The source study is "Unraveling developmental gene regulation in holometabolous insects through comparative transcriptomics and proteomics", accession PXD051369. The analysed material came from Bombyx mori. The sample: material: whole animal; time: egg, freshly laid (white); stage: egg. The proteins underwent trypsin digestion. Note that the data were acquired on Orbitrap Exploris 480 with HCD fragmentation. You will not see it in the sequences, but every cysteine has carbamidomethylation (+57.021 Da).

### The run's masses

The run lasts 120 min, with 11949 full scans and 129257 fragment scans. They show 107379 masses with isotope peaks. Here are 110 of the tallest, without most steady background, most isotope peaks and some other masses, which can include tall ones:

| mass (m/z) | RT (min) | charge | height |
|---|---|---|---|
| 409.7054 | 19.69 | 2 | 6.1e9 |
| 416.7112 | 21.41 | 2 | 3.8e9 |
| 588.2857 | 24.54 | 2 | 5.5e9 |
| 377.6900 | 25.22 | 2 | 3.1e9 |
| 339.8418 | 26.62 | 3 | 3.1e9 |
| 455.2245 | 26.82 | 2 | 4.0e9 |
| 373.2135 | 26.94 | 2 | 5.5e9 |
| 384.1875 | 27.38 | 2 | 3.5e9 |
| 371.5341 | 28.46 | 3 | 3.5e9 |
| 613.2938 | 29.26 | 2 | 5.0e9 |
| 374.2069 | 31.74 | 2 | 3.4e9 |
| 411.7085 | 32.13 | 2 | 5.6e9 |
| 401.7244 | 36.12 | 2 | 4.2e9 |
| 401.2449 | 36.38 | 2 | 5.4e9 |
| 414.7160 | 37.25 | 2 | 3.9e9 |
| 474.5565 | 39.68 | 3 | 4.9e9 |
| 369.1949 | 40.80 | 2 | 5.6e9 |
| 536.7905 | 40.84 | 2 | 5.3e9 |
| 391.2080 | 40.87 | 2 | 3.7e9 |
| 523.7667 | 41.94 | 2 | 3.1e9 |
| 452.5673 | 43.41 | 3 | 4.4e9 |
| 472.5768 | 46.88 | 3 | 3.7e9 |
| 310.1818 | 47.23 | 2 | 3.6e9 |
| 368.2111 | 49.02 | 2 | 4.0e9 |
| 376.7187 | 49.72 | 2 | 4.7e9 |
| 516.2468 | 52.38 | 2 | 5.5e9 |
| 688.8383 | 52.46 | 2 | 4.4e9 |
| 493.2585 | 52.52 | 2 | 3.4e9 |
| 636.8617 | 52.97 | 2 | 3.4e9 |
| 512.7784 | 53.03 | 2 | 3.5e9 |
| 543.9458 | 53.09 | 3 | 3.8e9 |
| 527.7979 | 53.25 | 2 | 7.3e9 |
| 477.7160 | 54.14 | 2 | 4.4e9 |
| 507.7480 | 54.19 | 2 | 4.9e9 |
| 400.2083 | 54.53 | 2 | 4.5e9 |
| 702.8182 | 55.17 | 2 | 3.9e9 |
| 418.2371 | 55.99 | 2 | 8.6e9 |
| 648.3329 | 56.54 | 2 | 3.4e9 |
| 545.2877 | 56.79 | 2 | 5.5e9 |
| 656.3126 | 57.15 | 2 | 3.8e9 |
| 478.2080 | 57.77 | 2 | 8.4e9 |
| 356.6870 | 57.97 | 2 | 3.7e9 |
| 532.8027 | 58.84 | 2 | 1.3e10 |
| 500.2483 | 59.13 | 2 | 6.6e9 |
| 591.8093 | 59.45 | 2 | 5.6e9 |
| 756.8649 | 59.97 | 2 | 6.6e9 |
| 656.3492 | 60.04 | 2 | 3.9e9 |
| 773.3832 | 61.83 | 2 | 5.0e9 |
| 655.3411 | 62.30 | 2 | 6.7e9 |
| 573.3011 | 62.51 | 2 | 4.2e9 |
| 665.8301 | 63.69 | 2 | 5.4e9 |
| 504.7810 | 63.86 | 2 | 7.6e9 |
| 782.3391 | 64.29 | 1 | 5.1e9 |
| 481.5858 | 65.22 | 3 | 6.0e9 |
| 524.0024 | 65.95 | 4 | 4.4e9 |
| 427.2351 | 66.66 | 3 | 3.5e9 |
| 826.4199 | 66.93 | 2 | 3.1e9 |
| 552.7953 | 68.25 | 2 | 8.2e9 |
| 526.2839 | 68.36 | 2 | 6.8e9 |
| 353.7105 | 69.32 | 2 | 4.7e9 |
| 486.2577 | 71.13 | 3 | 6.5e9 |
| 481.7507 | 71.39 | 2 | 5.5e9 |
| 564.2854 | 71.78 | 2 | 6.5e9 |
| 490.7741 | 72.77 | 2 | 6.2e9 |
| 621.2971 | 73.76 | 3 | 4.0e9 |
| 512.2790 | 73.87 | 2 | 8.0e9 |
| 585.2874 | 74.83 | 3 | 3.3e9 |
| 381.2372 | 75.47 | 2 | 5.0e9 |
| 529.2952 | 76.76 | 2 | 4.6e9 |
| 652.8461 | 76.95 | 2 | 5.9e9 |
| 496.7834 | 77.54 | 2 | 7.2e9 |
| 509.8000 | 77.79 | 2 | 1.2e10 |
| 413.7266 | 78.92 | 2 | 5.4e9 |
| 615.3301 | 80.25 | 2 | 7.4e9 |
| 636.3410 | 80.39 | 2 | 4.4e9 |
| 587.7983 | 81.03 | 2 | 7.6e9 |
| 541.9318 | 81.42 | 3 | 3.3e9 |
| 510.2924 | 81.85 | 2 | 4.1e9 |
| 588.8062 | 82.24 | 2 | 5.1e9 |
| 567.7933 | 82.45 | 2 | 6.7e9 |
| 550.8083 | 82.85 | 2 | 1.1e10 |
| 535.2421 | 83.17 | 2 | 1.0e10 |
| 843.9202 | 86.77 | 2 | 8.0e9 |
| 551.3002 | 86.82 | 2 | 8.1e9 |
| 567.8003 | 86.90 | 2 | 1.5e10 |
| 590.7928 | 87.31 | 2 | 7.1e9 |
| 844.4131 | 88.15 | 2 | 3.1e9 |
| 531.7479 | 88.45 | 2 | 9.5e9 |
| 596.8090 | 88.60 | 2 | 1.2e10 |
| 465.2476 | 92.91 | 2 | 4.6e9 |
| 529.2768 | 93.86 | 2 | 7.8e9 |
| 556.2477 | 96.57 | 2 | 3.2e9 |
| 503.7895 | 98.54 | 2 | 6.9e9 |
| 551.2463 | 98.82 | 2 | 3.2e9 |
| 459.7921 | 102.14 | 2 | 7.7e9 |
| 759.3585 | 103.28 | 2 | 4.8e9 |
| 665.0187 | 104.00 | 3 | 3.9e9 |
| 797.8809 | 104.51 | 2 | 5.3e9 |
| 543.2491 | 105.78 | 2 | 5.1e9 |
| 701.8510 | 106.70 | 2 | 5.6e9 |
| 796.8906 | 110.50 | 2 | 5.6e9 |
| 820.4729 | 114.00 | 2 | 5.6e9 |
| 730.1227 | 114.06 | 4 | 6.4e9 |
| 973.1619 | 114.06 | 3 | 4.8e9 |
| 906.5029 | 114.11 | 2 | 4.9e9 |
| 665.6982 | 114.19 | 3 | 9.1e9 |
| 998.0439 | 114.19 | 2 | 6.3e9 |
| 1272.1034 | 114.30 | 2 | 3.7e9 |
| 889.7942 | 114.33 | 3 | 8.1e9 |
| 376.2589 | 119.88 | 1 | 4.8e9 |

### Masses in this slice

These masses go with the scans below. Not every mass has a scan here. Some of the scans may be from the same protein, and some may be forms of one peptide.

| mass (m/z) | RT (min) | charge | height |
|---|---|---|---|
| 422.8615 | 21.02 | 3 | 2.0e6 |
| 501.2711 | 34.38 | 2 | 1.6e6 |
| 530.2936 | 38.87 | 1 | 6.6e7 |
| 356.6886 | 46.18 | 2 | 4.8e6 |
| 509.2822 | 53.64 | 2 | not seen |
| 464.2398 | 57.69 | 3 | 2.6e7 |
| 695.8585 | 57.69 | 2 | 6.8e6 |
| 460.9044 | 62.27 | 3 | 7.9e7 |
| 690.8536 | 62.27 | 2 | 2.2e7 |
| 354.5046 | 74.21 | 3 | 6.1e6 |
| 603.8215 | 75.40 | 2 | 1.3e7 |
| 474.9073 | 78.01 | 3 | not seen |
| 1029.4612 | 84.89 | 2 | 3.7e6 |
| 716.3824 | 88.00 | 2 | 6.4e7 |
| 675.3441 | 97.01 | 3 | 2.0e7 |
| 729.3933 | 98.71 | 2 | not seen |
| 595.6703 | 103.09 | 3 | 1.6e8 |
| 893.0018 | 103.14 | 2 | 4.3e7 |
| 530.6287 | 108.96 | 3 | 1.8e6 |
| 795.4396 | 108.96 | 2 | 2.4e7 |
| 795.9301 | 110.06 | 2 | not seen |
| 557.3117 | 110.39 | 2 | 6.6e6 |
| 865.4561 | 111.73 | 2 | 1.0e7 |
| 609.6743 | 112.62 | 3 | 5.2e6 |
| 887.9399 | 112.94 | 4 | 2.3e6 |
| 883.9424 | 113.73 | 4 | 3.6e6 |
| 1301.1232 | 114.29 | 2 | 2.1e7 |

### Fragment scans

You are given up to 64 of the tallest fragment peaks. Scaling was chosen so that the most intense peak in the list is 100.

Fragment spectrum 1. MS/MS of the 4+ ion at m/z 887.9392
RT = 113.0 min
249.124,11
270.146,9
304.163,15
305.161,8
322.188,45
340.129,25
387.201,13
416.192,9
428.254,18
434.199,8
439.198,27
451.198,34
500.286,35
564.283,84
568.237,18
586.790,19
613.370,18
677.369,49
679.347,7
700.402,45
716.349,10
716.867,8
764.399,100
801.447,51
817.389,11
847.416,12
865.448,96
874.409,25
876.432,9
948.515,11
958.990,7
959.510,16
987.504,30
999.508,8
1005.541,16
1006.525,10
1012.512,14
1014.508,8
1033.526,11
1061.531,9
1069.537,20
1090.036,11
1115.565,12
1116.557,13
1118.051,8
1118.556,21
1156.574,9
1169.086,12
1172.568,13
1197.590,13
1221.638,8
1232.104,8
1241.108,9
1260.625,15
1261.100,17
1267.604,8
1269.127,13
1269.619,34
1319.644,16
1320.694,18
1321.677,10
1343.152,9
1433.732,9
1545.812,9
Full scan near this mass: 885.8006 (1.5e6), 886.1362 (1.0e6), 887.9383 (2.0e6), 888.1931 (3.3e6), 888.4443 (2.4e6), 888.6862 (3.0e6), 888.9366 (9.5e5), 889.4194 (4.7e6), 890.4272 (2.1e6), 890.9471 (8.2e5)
Fragment assignments:
- y2 +ER, 304.16
- y3 +M(+15.99), 451.20
- y4 +L, 564.28
- y5 +L, 677.37
- y6 +S, 764.40
- y7 +T, 865.45
- y8 +F, 1012.51
- y9 +G, 1069.54
- y10 +S, 1156.57
- b4, 428.25
- b6 +QC, 716.35
- b7 +T, 817.39
- b8 +G, 874.41
- b9 +L, 987.50
- b10 +Q, 1115.57
- b11 +G, 1172.57
- b11^2+, 586.79
- b12 +F, 1319.64
- b13^2+ +L, 716.87
- b14 +I, 1545.81
- b17^2+ +FHS, 958.99
- b21^2+, 1118.05
- b25^2+, 1269.13
- b30^3+, 1033.53
- y3-CH4SO, 387.20
- y4-CH4SO, 500.29
- y5-CH4SO, 613.37
- y6-CH4SO, 700.40
- y7-CH4SO, 801.45
- y8-CH4SO, 948.52
- y9-CH4SO, 1005.54
- b5-NH3^2+, 270.15
- b24-NH3^2+, 1232.10
- b25-NH3^2+, 1260.63
- internal FT, 249.12
- b21^2+ 13C, 1118.56
- b25^2+ 13C, 1269.62
Match: KLADQCTGLQGFLIFHSFGGGTGSGFTSLLM(+15.99)ER
Est. probability: 0.99
Protein: Tubulin alpha chain (P52273)

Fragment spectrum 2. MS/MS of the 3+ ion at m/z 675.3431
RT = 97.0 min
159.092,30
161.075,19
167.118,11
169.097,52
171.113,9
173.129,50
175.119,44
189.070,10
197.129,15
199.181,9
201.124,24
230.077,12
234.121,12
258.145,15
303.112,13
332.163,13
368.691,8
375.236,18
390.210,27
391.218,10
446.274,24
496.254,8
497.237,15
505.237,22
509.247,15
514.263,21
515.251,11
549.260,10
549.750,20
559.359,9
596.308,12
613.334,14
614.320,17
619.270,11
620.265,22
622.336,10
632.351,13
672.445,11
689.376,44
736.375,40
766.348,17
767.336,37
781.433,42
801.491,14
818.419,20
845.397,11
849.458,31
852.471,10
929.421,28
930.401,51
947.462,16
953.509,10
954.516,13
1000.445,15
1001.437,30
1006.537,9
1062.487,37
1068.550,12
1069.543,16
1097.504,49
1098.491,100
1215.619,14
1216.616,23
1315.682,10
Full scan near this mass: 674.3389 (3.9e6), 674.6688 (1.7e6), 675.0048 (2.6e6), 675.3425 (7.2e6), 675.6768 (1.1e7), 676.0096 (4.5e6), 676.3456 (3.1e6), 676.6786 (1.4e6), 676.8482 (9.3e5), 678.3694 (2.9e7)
Fragment assignments:
- y1 +R, 175.12
- y3 +SL, 375.24
- y4 +A, 446.27
- y5 +W, 632.35
- y6 +G, 689.38
- y7 +E, 818.42
- y8 +E, 947.46
- y9 +D, 1062.49
- b5, 509.25
- b6 +I, 622.34
- b7 +N, 736.38
- b7^2+, 368.69
- b8 +I, 849.46
- Imm-W, 159.09
Match: SGVHQINILDEEGWASLR
Est. probability: 0.99
Protein: Translocon-associated protein subunit delta (A0A8R2ALC6)
Another precursor seems to contribute: GMNFSAVVFDTAPTGHTLR, 3+, precursor 674.33. Ions: b2 189.07, b3 303.11, y7 781.43, y8 852.47, y10 1068.55, y11 1215.62

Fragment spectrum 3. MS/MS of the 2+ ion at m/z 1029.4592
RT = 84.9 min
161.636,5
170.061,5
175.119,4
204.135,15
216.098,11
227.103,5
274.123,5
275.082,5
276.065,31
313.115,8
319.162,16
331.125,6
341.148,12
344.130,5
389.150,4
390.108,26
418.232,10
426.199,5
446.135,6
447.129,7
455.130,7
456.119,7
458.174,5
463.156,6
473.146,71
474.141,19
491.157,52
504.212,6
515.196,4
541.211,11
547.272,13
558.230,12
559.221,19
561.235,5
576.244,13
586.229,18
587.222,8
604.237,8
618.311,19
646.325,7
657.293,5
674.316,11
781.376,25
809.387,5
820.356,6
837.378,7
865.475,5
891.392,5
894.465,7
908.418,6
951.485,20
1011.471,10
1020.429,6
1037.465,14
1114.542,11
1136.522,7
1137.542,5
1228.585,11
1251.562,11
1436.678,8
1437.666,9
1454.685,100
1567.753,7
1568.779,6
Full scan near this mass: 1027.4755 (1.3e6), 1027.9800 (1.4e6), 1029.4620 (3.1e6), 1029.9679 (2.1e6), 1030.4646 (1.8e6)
Fragment assignments:
- y2 +GK, 204.14
- y3 +D, 319.16
- y4 +V, 418.23
- y5 +E, 547.27
- y6 +A, 618.31
- y7 +Y, 781.38
- y8 +L, 894.47
- y9 +G, 951.49
- y10 +Y, 1114.54
- y11 +N, 1228.59
- y13 +PE, 1454.69
- y14 +L, 1567.75
- b2 +CD, 276.07
- b3 +N, 390.11
- b4 +T, 491.16
- b5 +L, 604.24
- y13-H2O, 1436.68
- y13-NH3, 1437.67
- b4-H2O, 473.15
- b5-H2O, 586.23
- b5-NH3, 587.22
- a5, 576.24
- internal NT, 216.10
- internal PE, 227.10
- internal DNT-H2O, 313.12
- internal DNT, 331.13
- internal PEN, 341.15
- internal PENY, 504.21
- internal PENYG, 561.24
- internal PENYGL, 674.32
Match: CDNTLPENYGLYAEVDGK
Est. probability: 0.99
Protein: Translocon-associated protein subunit delta (A0A8R2ALC6)

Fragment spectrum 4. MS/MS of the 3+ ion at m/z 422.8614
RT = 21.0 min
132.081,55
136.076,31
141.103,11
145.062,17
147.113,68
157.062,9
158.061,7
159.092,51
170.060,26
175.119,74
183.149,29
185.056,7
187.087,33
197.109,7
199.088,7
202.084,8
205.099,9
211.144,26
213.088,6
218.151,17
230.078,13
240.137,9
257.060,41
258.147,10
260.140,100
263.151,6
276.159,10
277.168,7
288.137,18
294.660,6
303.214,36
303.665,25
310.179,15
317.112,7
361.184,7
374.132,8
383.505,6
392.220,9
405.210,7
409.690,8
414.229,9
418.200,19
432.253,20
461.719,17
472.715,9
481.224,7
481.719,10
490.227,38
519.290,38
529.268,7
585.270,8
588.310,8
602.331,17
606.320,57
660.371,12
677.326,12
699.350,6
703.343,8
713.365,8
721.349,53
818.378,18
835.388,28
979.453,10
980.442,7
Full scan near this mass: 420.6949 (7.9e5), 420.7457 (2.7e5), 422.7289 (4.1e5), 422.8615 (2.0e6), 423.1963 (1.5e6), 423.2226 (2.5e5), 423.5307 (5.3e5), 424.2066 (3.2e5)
Fragment assignments:
- y1 +R, 175.12
- y2 +K, 303.21
- y3 +E, 432.25
- y4 +S, 519.29
- y5 +S, 606.32
- y5^2+, 303.67
- y6 +D, 721.35
- y6^2+, 361.18
- y7 +N, 835.39
- y7^2+, 418.20
- y8^2+ +S, 461.72
- y9 +G, 979.45
- y9^2+, 490.23
- b2 +TW, 288.14
- y5-H2O, 588.31
- y5-H2O^2+, 294.66
- y6-H2O, 703.34
- y7-NH3, 818.38
- y7-NH3^2+, 409.69
- y9-H2O^2+, 481.22
- y9-NH3^2+, 481.72
- a2, 260.14
- internal GS, 145.06
- internal SN, 202.08
- internal ND, 230.08
- internal EK-H2O, 240.14
- internal EK, 258.15
- internal SND, 317.11
- internal GSND, 374.13
- Imm-W, 159.09
Match: TWGSNDSSEKR
Est. probability: 0.99
Protein: 30K protein 13 (692790, Q2PQU4)

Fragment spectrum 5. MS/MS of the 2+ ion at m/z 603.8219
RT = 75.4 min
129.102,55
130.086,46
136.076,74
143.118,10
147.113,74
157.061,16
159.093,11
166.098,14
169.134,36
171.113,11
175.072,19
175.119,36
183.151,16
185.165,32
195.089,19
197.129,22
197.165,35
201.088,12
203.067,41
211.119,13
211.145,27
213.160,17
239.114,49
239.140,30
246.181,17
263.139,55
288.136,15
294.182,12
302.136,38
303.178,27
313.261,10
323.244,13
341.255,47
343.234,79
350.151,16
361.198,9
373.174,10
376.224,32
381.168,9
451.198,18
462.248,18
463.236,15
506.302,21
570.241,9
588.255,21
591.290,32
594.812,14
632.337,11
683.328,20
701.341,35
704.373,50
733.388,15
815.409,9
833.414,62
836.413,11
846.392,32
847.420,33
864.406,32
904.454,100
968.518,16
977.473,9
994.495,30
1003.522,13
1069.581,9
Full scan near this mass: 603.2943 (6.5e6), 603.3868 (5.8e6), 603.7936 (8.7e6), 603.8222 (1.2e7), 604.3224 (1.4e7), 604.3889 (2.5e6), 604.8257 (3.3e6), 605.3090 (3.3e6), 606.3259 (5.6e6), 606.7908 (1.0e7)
Fragment assignments:
- y1 +K, 147.11
- y2 +V, 246.18
- y3 +P, 343.23
- y4 +Y, 506.30
- y7 +WYL, 968.52
- y8 +T, 1069.58
- b2 +HT, 239.11
- b4 +WY, 588.26
- b5 +L, 701.34
- b6 +Y, 864.41
- y1-H2O, 129.10
- y1-NH3, 130.09
- b5-H2O, 683.33
- b6-H2O, 846.39
- a2, 211.12
- a6, 836.41
- parent-H2O^2+, 594.81
- internal TWY, 451.20
- internal WYL, 463.24
- Imm-Y, 136.08
- Imm-W, 159.09
Match: HTWYLYPVK
Est. probability: 0.99
Protein: 30K protein 13 (692790, Q2PQU4)

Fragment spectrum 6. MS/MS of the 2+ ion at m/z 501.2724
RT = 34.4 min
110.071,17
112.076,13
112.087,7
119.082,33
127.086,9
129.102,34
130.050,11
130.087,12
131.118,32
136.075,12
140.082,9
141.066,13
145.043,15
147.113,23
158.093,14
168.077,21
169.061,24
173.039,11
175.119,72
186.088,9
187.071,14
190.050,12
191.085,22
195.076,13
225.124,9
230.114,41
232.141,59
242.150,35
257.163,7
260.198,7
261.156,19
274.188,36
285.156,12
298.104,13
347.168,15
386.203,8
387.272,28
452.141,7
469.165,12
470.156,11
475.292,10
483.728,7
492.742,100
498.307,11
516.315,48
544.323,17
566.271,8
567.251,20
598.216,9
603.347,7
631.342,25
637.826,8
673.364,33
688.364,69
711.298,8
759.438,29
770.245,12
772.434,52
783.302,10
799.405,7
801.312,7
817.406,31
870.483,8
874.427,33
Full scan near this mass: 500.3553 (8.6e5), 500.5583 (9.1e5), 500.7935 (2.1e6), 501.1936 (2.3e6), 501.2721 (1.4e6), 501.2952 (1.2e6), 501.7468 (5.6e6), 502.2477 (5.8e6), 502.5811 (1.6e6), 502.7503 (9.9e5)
Fragment assignments:
- y1 +R, 175.12
- y4 +LQQ, 544.32
- y5 +E, 673.36
- y6 +V, 772.43
- b2 +TQ, 230.11
- y1-NH3, 158.09
- Imm-R-NH3, 112.09
Match: TQVELQQR
Est. probability: 0.98
Protein: RRM domain-containing protein (101736108, A0A8R1WKF0)
Another precursor seems to contribute: QGEGDEIVR, 2+, precursor 501.75. Ions: b2 186.09, y2 274.19, y3 387.27, y4 516.32, y5 631.34, y6 688.36, y7 817.41, y8 874.43

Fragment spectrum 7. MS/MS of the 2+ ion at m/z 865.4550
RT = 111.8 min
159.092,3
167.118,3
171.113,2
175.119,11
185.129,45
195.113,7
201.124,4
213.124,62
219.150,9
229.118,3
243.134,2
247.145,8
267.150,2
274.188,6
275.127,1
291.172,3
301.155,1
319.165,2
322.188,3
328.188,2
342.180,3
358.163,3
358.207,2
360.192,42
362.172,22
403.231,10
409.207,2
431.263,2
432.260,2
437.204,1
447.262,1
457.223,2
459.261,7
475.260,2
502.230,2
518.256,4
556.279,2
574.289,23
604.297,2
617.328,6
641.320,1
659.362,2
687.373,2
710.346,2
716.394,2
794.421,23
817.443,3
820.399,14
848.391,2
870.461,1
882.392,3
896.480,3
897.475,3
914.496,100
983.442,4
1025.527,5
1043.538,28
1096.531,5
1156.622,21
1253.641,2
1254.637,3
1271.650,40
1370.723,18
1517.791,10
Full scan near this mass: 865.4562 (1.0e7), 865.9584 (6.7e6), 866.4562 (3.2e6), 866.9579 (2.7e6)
Fragment assignments:
- y1 +R, 175.12
- y2 +V, 274.19
- y3 +E, 403.23
- y4 +D, 518.26
- y5 +V, 617.33
- y6 +V, 716.39
- y7 +T, 817.44
- y8 +P, 914.50
- y9 +E, 1043.54
- y10 +L, 1156.62
- y11 +D, 1271.65
- y12 +V, 1370.72
- y13 +F, 1517.79
- b2 +(+27.99)-AL, 213.12
- b3 +F, 360.19
- b4 +V, 459.26
- b5 +D, 574.29
- b6 +L, 687.37
- y8-H2O, 896.48
- y8-NH3, 897.48
- y9-H2O, 1025.53
- y11-H2O, 1253.64
- b2-H2O, 195.11
- b3-H2O, 342.18
- b5-H2O, 556.28
- a2, 185.13
- a4, 431.26
- internal TV, 201.12
- internal FV-CO, 219.15
- internal DL, 229.12
- internal LE, 243.13
- internal FV, 247.15
- internal VDL, 328.19
- internal DLE, 358.16
- internal FVD, 362.17
- internal PTVVDE, 641.32
- y11-H2O 13C, 1254.64
Match: (+27.99)-ALFVDLEPTVVDEVR
Est. probability: 0.85
Protein: Tubulin alpha chain (P52273)

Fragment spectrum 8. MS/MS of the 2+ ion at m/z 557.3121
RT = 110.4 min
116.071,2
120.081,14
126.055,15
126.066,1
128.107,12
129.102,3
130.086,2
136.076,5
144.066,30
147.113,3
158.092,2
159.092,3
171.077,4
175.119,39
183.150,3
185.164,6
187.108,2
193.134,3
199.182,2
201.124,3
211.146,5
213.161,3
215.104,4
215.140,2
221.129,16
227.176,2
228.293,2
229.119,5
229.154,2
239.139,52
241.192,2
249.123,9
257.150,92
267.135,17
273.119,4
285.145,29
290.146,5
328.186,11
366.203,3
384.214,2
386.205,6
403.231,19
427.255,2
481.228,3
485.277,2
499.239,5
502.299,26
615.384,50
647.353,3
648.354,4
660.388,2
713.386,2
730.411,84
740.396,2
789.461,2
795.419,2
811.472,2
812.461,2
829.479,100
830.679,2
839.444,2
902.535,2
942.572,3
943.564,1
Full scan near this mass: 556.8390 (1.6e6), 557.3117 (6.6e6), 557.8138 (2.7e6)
Fragment assignments:
- y1 +R, 175.12
- y2 +D, 290.15
- y3 +L, 403.23
- y4 +V, 502.30
- y5 +L, 615.38
- y6 +D, 730.41
- y7 +V, 829.48
- y8 +I, 942.57
- b2 +(+42.01)-EI, 285.15
- b3 +V, 384.21
- b4 +D, 499.24
- y1-NH3, 158.09
- y2-NH3, 273.12
- y3-NH3, 386.21
- y4-NH3, 485.28
- y6-NH3, 713.39
- y7-H2O, 811.47
- b2-H2O, 267.14
- b3-H2O, 366.20
- b4-H2O, 481.23
- a1, 144.07
- a2, 257.15
- internal IV-CO, 185.16
- internal VD-CO, 187.11
- internal DL-CO, 201.12
- internal IV, 213.16
- internal VD, 215.10
- internal DL, 229.12
- internal IVD, 328.19
- internal VDLV, 427.26
Match: (+42.01)-EIVDLVLDR
Est. probability: 0.85
Protein: Tubulin alpha chain (P52273)

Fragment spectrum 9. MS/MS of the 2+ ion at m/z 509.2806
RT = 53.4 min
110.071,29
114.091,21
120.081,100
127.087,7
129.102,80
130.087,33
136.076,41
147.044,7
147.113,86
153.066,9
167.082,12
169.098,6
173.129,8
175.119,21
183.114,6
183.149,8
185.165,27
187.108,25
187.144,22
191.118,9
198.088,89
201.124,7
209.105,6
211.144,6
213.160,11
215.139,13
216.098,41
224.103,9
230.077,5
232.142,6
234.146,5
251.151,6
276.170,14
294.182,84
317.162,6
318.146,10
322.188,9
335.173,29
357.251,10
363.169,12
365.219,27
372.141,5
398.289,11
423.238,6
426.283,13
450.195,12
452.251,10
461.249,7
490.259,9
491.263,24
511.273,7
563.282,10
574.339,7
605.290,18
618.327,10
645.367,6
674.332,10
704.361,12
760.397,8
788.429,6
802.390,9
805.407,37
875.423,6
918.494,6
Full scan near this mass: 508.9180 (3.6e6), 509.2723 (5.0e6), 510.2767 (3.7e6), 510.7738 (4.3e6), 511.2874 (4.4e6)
Fragment assignments:
- y1 +R, 175.12
- y4 +EVS, 490.26
- y5 +D, 605.29
- y6 +V, 704.36
- y7 +T, 805.41
- y8 +L, 918.49
- b2 +VL, 213.16
- a2, 185.17
Match: VLTVDEVSR
Est. probability: 0.90
Protein: Ankyrin repeat domain-containing protein (A0A8R2LXB9)

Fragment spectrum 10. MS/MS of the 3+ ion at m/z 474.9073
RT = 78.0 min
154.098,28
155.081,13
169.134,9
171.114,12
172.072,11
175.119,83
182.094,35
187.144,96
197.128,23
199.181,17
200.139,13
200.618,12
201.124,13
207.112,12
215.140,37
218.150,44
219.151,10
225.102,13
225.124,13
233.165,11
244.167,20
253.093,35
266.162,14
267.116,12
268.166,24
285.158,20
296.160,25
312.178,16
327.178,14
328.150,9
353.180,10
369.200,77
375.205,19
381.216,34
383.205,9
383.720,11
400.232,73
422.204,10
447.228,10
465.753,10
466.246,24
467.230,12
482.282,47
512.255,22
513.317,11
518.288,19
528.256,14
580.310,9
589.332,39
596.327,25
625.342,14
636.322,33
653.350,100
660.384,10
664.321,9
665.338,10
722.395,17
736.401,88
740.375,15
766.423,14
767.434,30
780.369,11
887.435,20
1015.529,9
Fragment assignments:
- y2 +AK, 218.15
- y3 +Y, 381.22
- y4 +M, 512.26
- y5 +L, 625.34
- y7 +FD, 887.44
- y8 +K, 1015.53
- y2-H2O, 200.14
- y2-NH3, 201.12
- b5-H2O, 665.34
- b6-H2O, 780.37
- b7-H2O^2+, 447.23
- y2 13C, 219.15
Match: (+42.01)-LDHKFDLMYAK
Est. probability: 0.35
Protein: Tubulin alpha chain (P52273), if the peptide is right

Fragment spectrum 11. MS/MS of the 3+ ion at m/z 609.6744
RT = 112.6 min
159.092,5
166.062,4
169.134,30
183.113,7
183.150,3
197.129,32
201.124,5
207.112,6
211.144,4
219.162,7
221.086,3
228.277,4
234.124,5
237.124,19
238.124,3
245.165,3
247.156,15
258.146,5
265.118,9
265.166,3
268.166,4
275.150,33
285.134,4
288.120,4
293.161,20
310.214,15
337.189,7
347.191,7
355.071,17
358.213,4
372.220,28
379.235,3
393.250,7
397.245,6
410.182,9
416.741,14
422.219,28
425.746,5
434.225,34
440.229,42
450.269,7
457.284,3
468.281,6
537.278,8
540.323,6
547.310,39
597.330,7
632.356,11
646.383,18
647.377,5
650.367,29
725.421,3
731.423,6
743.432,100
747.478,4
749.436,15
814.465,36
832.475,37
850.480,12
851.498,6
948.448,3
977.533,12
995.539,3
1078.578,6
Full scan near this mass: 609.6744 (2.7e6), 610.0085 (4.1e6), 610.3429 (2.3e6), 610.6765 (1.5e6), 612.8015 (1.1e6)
Fragment assignments:
- y3 +AEK, 347.19
- y4 +S, 434.23
- y5 +I, 547.31
- y6 +V, 646.38
- y7 +P, 743.43
- y7^2+, 372.22
- y8 +A, 814.47
- y9 +Y, 977.53
- y10 +T, 1078.58
- b2 +(+42.01)-IH, 293.16
- b3 +F, 440.23
- b4 +P, 537.28
- b5 +L, 650.37
- b6 +V, 749.44
- b7 +T, 850.48
- b7^2+, 425.75
- y2-H2O, 258.15
- y7-H2O, 725.42
- b2-H2O, 275.15
- b3-H2O, 422.22
- b5-H2O, 632.36
- b6-H2O, 731.42
- b7-H2O, 832.48
- b7-H2O^2+, 416.74
- b8-H2O, 995.54
- a2, 265.17
- internal PV-CO, 169.13
- internal VT-H2O, 183.11
- internal PL-CO, 183.15
- internal PV, 197.13
- internal VT, 201.12
- internal PL, 211.14
- internal TY-CO, 237.12
- internal TY, 265.12
- internal APV, 268.17
- internal HF, 285.13
- internal SAE, 288.12
- internal PLV, 310.21
- internal FPL, 358.21
- internal PVIS, 397.25
- internal FPLV, 457.28
- internal PVISA, 468.28
- internal PVISAE, 597.33
Match: (+42.01)-IHFPLVTYAPVISAEK
Est. probability: 0.85
Protein: Tubulin alpha chain (P52273)

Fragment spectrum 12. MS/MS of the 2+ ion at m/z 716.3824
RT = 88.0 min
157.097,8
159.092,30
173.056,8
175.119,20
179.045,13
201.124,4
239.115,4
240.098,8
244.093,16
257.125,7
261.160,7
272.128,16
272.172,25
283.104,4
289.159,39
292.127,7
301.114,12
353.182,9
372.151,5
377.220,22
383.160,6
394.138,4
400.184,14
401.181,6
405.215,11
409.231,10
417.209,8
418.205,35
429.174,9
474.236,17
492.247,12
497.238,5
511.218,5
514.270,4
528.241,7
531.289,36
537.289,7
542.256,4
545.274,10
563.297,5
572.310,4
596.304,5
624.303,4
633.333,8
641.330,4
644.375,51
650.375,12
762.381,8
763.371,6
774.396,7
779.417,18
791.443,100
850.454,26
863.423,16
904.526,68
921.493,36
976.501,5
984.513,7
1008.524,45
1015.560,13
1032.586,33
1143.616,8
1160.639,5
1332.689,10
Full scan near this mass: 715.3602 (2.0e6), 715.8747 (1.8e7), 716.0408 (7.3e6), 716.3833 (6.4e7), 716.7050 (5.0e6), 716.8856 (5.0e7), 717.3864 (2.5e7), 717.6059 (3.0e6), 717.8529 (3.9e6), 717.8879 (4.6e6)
Fragment assignments:
- y1 +R, 175.12
- y2 +N, 289.16
- y3 +E, 418.21
- y4 +I, 531.29
- y5 +L, 644.38
- y6 +F, 791.44
- y7 +L, 904.53
- y8 +Q, 1032.59
- y9 +Q, 1160.64
- y11 +GD, 1332.69
- b2 +VG, 157.10
- b3 +D, 272.13
- b4 +Q, 400.18
- b5 +Q, 528.24
- b6 +L, 641.33
- b10, 1143.62
- y3-NH3, 401.18
- y4-NH3, 514.27
- y8-NH3, 1015.56
- y9-NH3^2+, 572.31
- b4-NH3, 383.16
- b5-NH3, 511.22
- b6-NH3, 624.30
- internal GD, 173.06
- internal DQ, 244.09
- internal QQ, 257.13
- internal GDQ, 301.11
- internal DQQ, 372.15
- internal GDQQ, 429.17
Match: VGDQQLFLIENR
Est. probability: 0.99
Protein: 30K protein 13 (692790, Q2PQU4)
Another precursor seems to contribute: FLSHSTTPLWLTETTQQR, 3+, precursor 716.04. Ions: b2 261.16, y5 633.33, y7 863.42, y8 976.50, b9 984.51

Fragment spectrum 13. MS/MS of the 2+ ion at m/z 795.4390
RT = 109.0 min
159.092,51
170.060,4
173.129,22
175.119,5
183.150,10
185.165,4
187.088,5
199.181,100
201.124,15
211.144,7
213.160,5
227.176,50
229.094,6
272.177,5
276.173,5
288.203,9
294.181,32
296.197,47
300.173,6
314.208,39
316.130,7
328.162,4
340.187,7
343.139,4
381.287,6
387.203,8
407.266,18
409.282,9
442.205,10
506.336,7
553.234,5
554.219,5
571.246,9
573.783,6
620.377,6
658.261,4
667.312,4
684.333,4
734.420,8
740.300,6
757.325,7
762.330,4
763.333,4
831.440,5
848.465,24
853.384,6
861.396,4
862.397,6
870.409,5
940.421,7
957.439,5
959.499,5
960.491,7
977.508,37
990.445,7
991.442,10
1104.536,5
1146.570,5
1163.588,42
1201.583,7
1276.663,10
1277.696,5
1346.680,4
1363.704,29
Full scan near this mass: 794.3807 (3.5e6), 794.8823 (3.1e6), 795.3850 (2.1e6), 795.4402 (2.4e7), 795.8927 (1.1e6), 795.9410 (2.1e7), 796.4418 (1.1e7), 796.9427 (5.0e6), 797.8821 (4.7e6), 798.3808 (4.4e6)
Fragment assignments:
- y2 +FK, 294.18
- y3 +I, 407.27
- y4 +V, 506.34
- y5 +N, 620.38
- y6 +N, 734.42
- y7 +N, 848.47
- y8 +E, 977.51
- y9 +W, 1163.59
- y10 +L, 1276.66
- y11 +S, 1363.70
- b2 +LI, 227.18
- b3 +S, 314.21
- y2-H2O, 276.17
- y7-NH3, 831.44
- y8-H2O, 959.50
- y9-NH3, 1146.57
- y9-NH3^2+, 573.78
- y11-NH3, 1346.68
- b3-H2O, 296.20
- b4-H2O, 409.28
- a2, 199.18
- internal IS-CO, 173.13
- internal VI-CO, 185.17
- internal IS, 201.12
- internal VI, 213.16
- internal NN, 229.09
- internal LW-CO, 272.18
- internal LW, 300.17
- internal WE, 316.13
- internal NNV, 328.16
- internal NNN, 343.14
- internal SLW, 387.20
- internal NNNV, 442.21
- Imm-W, 159.09
Match: LISLWENNNVIFK
Est. probability: 0.99
Protein: 30K protein 13 (692790, Q2PQU4)

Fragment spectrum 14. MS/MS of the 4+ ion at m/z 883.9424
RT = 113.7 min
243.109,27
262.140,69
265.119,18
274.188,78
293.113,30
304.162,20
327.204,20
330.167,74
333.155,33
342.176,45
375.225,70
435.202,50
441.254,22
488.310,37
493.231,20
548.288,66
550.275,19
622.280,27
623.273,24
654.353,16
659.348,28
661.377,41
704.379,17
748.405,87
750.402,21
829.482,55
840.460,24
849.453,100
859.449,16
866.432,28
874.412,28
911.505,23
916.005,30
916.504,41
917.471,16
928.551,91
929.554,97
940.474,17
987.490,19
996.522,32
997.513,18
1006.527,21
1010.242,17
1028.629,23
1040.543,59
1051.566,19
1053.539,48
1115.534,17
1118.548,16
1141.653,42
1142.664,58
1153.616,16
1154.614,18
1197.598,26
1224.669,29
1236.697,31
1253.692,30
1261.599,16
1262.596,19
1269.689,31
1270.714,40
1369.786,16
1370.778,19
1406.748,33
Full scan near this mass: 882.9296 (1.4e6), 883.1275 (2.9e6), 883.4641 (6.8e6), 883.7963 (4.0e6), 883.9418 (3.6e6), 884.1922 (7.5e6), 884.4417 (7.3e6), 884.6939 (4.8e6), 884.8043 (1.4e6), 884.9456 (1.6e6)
Against scan 1, this peptide measures about 15.99 Da lighter. Shared peaks include that scan's b8, b9 and y2. Moved by the same mass: scan 1's y3 to 435.20, y4 to 548.29, y5 to 661.38, y6 to 748.41, y7 to 849.45.
Fragment assignments:
- y2 +ER, 304.16
- y3 +M, 435.20
- y4 +L, 548.29
- y5 +L, 661.38
- y6 +S, 748.41
- y7 +T, 849.45
- y8 +F, 996.52
- y9 +G, 1053.54
- y11 +GS, 1197.60
- b8, 874.41
- b9 +L, 987.49
- internal QGF, 333.16
Match: KLADQCTGLQGFLIFHSFGGGTGSGFTSLLMER
Est. probability: 0.90
Protein: Tubulin alpha chain (P52273)

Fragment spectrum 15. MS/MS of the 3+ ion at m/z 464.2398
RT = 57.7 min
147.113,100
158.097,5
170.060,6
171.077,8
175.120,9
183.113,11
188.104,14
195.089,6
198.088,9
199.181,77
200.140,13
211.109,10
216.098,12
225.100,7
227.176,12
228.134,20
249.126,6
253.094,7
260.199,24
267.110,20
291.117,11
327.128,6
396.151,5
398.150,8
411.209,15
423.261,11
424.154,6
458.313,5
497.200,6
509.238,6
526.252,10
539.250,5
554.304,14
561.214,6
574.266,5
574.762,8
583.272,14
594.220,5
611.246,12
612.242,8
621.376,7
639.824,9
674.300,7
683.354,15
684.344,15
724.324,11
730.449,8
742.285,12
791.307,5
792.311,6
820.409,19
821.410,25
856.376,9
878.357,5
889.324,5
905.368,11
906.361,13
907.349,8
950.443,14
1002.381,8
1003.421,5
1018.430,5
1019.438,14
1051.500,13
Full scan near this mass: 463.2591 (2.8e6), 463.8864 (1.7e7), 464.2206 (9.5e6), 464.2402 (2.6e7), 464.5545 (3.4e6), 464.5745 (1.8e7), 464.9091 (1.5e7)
Fragment assignments:
- y1 +K, 147.11
- y2 +L, 260.20
- y3 +Y, 423.26
- y4 +M, 554.30
- y5 +E, 683.35
- y6 +H, 820.41
- b2 +IL, 227.18
- y9-NH3^2+, 574.27
- b8-H2O, 950.44
- a2, 199.18
- internal EHE, 396.15
- internal HEM, 398.15
- internal EMY, 424.15
- internal TEHE, 497.20
- internal HEMY, 561.21
Match: ILNTEHEMYLK
Est. probability: 0.99
Protein: 30K protein 13 (692790, Q2PQU4)

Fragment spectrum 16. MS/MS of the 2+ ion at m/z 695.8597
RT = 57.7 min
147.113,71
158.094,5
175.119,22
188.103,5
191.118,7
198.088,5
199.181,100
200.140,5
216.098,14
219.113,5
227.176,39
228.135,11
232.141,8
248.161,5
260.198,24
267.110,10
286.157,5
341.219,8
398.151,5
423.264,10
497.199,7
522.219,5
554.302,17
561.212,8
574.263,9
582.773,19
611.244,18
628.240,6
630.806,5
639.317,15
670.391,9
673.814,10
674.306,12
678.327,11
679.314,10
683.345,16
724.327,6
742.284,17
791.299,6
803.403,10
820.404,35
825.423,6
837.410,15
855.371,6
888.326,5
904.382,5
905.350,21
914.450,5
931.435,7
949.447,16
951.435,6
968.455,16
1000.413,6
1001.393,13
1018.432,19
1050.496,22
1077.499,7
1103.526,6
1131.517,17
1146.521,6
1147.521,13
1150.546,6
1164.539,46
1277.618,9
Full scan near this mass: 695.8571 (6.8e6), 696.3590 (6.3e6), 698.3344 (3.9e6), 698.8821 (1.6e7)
Same neutral mass as scan 15, in a different charge state and at about the same time. The peaks in common include scan 15's b2, y1, y2, y3, y4, y5 and y6.
Fragment assignments:
- y1 +K, 147.11
- y2 +L, 260.20
- y3 +Y, 423.26
- y4 +M, 554.30
- y5 +E, 683.35
- y6 +H, 820.40
- y7 +E, 949.45
- y8 +T, 1050.50
- y9 +N, 1164.54
- y9^2+, 582.77
- y10 +L, 1277.62
- y10^2+, 639.32
- b2 +IL, 227.18
- b3 +N, 341.22
- b7, 837.41
- b8 +M, 968.46
- b9 +Y, 1131.52
- y7-H2O, 931.44
- y9-H2O, 1146.52
- y9-NH3, 1147.52
- y9-NH3^2+, 574.26
- y10-NH3^2+, 630.81
- b8-NH3, 951.44
- a2, 199.18
- a9, 1103.53
- internal NT-CO, 188.10
- internal NT-H2O, 198.09
- internal LN-CO, 200.14
- internal NT, 216.10
- internal LN, 228.14
- internal EH, 267.11
- internal HEM, 398.15
- internal TEHE, 497.20
- internal HEMY, 561.21
Match: ILNTEHEMYLK
Est. probability: 0.90
Protein: 30K protein 13 (692790, Q2PQU4)

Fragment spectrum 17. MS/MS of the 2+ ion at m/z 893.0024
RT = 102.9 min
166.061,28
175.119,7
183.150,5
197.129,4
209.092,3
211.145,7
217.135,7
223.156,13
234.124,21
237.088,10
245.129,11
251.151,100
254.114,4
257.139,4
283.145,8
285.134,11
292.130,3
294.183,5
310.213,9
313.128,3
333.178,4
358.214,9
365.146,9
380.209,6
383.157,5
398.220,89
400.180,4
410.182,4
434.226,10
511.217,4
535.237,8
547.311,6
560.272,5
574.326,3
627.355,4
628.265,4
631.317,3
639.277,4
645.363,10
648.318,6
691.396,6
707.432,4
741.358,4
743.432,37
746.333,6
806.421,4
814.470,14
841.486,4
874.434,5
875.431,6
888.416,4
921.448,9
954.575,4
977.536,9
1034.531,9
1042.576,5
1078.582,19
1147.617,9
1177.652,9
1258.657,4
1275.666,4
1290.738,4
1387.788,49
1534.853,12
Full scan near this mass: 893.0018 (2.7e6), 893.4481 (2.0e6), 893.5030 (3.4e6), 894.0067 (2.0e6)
Against scan 11, this peptide measures about 42.01 Da lighter. The peaks in common include scan 11's y4, y5, y7, y8, y9 and y10. Moved by the same mass: scan 11's b2 to 251.15, b3 to 398.22, b6 to 707.43.
Fragment assignments:
- y4, 434.23
- y5 +I, 547.31
- y7 +PV, 743.43
- y8 +A, 814.47
- y9 +Y, 977.54
- y10 +T, 1078.58
- y11 +V, 1177.65
- y12 +L, 1290.74
- y13 +P, 1387.79
- y14 +F, 1534.85
- b2 +IH, 251.15
- b3 +F, 398.22
- b6 +PLV, 707.43
- b9 +TYA, 1042.58
- b3-H2O, 380.21
- a2, 223.16
- internal PL-CO, 183.15
- internal PV, 197.13
- internal PL, 211.15
- internal FP-CO, 217.14
- internal FP, 245.13
- internal HF-CO, 257.14
- internal HF, 285.13
- internal PLV, 310.21
- internal FPL, 358.21
- internal PLVTY, 574.33
- internal PLVTYA, 645.36
Match: IHFPLVTYAPVISAEK
Est. probability: 0.99
Protein: Tubulin alpha chain (P52273)

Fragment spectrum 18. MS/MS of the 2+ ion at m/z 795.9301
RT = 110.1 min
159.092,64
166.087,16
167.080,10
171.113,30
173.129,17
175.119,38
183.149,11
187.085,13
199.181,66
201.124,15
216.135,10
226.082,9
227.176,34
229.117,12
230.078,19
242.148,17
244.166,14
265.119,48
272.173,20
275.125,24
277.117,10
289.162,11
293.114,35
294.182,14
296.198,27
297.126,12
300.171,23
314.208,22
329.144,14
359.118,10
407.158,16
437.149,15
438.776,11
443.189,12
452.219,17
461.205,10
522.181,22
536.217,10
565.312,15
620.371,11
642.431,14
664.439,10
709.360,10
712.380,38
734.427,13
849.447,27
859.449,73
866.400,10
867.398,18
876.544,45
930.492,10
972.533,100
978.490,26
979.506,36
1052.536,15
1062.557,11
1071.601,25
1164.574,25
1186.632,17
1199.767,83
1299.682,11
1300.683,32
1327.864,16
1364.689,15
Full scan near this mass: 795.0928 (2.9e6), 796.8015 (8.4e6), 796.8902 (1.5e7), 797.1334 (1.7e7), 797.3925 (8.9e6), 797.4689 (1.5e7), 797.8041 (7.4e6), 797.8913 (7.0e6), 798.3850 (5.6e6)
Against scan 13, this peptide measures about 0.98 Da heavier. Recurring here: that scan's b2, b3, y2, y5 and y6. Shifted by that mass: that scan's y7 to 849.45, y8 to 978.49, y9 to 1164.57, y11 to 1364.69.
Fragment assignments:
- y2 +FK, 294.18
- y5 +NVI, 620.37
- y6 +N, 734.43
- y7 +N(+0.98), 849.45
- y8 +E, 978.49
- y9 +W, 1164.57
- y11 +SL, 1364.69
- b2 +LI, 227.18
- b3 +S, 314.21
- b3-H2O, 296.20
- a2, 199.18
- internal EN(+0.98)N, 359.12
- internal N(+0.98)NNV, 443.19
- Imm-W, 159.09
Match: LISLWEN(+0.98)NNVIFK
Est. probability: 0.85
Also possible: LISLWENN(+0.98)NVIFK (confidence 0.10)
Positional isomers that this scan does not fully resolve.
Protein: 30K protein 13 (692790, Q2PQU4)

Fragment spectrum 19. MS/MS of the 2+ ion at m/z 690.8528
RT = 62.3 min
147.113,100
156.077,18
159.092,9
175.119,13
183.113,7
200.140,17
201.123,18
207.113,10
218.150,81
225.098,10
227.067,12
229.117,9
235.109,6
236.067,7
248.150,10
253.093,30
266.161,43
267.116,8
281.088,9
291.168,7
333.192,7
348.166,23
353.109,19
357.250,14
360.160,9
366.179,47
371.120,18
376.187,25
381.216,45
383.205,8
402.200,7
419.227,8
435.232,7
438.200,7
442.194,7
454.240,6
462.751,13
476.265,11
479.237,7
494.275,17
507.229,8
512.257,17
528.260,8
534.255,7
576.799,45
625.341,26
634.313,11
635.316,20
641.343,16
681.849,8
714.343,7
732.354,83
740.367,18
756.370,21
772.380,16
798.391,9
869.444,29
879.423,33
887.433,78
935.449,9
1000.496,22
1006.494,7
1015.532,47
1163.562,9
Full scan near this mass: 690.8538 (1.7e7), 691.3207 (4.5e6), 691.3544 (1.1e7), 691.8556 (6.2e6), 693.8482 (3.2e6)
Fragment assignments:
- y1 +K, 147.11
- y2 +A, 218.15
- y3 +Y, 381.22
- y4 +M, 512.26
- y5 +L, 625.34
- y6 +D, 740.37
- y7 +F, 887.43
- y8 +K, 1015.53
- y9^2+ +H, 576.80
- y10^2+ +D, 634.31
- b2 +LD, 229.12
- b3 +H, 366.18
- b4 +K, 494.28
- b5 +F, 641.34
- b6 +D, 756.37
- b7^2+ +L, 435.23
- b8 +M, 1000.50
- b9 +Y, 1163.56
- y2-H2O, 200.14
- b3-H2O, 348.17
- b4-H2O, 476.27
- a2, 201.12
- parent-H2O^2+, 681.85
- internal YA-CO, 207.11
- internal DH-CO, 225.10
- internal YA, 235.11
- internal DH, 253.09
- internal HK, 266.16
- internal DLM, 360.16
- internal FDL, 376.19
- internal LMYA, 479.24
- internal FDLM, 507.23
- internal DHKF, 528.26
Match: LDHKFDLMYAK
Est. probability: 0.99
Protein: Tubulin alpha chain (P52273)
Another precursor seems to contribute: EDGSLFPTDQSGK, 2+, precursor 690.82. Ions: y3 291.17, y4 419.23, y5 534.26, y7 732.35, y8 879.42

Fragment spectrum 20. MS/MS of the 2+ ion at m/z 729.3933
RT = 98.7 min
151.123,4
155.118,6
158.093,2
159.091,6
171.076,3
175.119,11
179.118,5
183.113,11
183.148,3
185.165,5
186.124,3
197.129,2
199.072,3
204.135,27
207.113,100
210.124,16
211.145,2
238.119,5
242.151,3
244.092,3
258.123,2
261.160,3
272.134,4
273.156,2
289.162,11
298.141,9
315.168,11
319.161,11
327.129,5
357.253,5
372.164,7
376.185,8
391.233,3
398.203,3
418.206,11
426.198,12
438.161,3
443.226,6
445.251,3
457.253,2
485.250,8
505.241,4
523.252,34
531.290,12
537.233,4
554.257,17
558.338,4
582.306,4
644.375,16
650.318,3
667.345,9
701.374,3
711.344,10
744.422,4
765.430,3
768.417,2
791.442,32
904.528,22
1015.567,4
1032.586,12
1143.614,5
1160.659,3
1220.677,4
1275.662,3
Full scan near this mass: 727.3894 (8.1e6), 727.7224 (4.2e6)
Against scan 12, this peptide measures about 26.02 Da heavier. The peaks in common include scan 12's y1, y2, y3, y4, y5, y6, y7 and y8. Moved by the same mass: scan 12's b2 to 183.11, b4 to 426.20, b5 to 554.26, b6 to 667.35.
Fragment assignments:
- y1 +R, 175.12
- y2 +N, 289.16
- y3 +E, 418.21
- y4 +I, 531.29
- y5 +L, 644.38
- y6 +F, 791.44
- y7 +L, 904.53
- y8 +Q, 1032.59
- y10 +DQ, 1275.66
- b2 +(+26.02)-VG, 183.11
- b3 +D, 298.14
- b4 +Q, 426.20
- b5 +Q, 554.26
- b6 +L, 667.35
- y1-NH3, 158.09
- y2-NH3, 272.13
- y8-NH3, 1015.57
- y9-NH3, 1143.61
- b5-NH3, 537.23
- b6-NH3, 650.32
- a2, 155.12
- a4, 398.20
Match: (+26.02)-VGDQQLFLIENR
Est. probability: 0.85
Protein: 30K protein 13 (692790, Q2PQU4)

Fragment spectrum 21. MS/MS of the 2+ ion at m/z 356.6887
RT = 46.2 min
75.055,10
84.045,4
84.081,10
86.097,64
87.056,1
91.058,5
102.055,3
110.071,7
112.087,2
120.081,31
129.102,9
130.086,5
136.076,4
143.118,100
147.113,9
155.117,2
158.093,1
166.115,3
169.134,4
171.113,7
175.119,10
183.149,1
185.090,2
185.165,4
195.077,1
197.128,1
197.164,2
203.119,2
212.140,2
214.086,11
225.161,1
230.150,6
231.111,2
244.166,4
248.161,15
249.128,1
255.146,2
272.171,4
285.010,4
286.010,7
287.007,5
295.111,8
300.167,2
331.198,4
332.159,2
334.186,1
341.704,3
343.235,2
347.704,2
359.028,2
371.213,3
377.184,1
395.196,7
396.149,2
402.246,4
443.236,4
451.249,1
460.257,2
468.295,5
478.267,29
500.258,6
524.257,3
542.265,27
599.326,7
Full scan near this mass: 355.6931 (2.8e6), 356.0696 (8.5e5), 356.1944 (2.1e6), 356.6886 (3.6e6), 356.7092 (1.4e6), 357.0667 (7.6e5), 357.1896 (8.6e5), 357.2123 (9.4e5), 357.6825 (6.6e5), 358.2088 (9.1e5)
Fragment assignments: none
Match: unknown

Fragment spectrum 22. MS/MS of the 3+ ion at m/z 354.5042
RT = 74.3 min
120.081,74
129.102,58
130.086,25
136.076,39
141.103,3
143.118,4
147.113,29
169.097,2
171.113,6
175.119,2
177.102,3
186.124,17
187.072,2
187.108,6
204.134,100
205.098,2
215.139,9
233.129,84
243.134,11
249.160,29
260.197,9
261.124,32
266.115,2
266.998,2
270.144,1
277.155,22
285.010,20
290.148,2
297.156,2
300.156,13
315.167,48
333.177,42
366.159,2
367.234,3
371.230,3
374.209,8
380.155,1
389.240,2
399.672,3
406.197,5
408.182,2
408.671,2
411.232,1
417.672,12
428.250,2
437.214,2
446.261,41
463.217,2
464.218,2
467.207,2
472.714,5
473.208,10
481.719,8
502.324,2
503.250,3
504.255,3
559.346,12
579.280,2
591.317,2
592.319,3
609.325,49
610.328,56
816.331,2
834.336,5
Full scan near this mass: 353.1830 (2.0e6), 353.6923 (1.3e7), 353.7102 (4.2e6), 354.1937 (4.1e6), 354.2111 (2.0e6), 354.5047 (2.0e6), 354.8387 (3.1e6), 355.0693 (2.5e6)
Fragment assignments: none
Match: unassigned

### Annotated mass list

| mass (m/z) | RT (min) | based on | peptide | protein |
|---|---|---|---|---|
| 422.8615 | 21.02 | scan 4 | TWGSNDSSEKR | 30K protein 13 (Q2PQU4) |
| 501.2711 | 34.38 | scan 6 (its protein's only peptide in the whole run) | TQVELQQR | RRM domain-containing protein (A0A8R1WKF0) (rests on one peptide) |
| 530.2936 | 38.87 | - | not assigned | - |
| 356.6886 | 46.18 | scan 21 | not assigned | - |
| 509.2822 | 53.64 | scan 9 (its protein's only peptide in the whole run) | VLTVDEVSR | Ankyrin repeat domain-containing protein (A0A8R2LXB9) (rests on one peptide) |
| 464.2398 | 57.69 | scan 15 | ILNTEHEMYLK | 30K protein 13 (Q2PQU4) |
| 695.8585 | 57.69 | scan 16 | ILNTEHEMYLK | 30K protein 13 (Q2PQU4) |
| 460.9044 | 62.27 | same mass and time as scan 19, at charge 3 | LDHKFDLMYAK | Tubulin alpha chain (P52273) |
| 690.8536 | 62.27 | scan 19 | LDHKFDLMYAK | Tubulin alpha chain (P52273) |
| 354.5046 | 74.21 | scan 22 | not assigned | - |
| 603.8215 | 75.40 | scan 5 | HTWYLYPVK | 30K protein 13 (Q2PQU4) |
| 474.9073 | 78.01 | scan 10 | (+42.01)-LDHKFDLMYAK (only a guess) | Tubulin alpha chain (P52273), if the peptide is right |
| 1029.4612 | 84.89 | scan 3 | CDNTLPENYGLYAEVDGK | Translocon-associated protein subunit delta (A0A8R2ALC6) |
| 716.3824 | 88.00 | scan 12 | VGDQQLFLIENR | 30K protein 13 (Q2PQU4) |
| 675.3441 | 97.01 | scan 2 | SGVHQINILDEEGWASLR | Translocon-associated protein subunit delta (A0A8R2ALC6) |
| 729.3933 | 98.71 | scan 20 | (+26.02)-VGDQQLFLIENR | 30K protein 13 (Q2PQU4) |
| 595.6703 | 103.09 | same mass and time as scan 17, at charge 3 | IHFPLVTYAPVISAEK | Tubulin alpha chain (P52273) |
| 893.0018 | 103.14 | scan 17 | IHFPLVTYAPVISAEK | Tubulin alpha chain (P52273) |
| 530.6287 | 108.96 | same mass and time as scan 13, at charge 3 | LISLWENNNVIFK | 30K protein 13 (Q2PQU4) |
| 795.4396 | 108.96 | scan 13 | LISLWENNNVIFK | 30K protein 13 (Q2PQU4) |
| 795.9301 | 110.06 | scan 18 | LISLWEN(+0.98)NNVIFK (site uncertain) | 30K protein 13 (Q2PQU4) |
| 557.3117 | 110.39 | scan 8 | (+42.01)-EIVDLVLDR | Tubulin alpha chain (P52273) |
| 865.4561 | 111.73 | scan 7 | (+27.99)-ALFVDLEPTVVDEVR | Tubulin alpha chain (P52273) |
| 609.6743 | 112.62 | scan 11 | (+42.01)-IHFPLVTYAPVISAEK | Tubulin alpha chain (P52273) |
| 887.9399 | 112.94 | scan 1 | KLADQCTGLQGFLIFHSFGGGTGSGFTSLLM(+15.99)ER | Tubulin alpha chain (P52273) |
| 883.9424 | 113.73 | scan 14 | KLADQCTGLQGFLIFHSFGGGTGSGFTSLLMER | Tubulin alpha chain (P52273) |
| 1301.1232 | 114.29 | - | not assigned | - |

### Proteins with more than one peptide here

- Scans 1, 7, 8, 11, 14, 17 and 19: 5 peptides of Tubulin alpha chain (P52273). These scans cover residues 65-79, 113-121, 124-156, 265-280 and 391-401 of its 450 residues. Scan 10 may belong here too.
- Scans 2 and 3: 2 peptides of Translocon-associated protein subunit delta (A0A8R2ALC6). These scans cover residues 54-71 and 96-113 of its 169 residues.
- Scans 4, 5, 12, 13, 15, 16, 18 and 20: 5 peptides of 30K protein 13 (692790, Q2PQU4). These scans cover residues 327-350 and 363-394 of its 436 residues.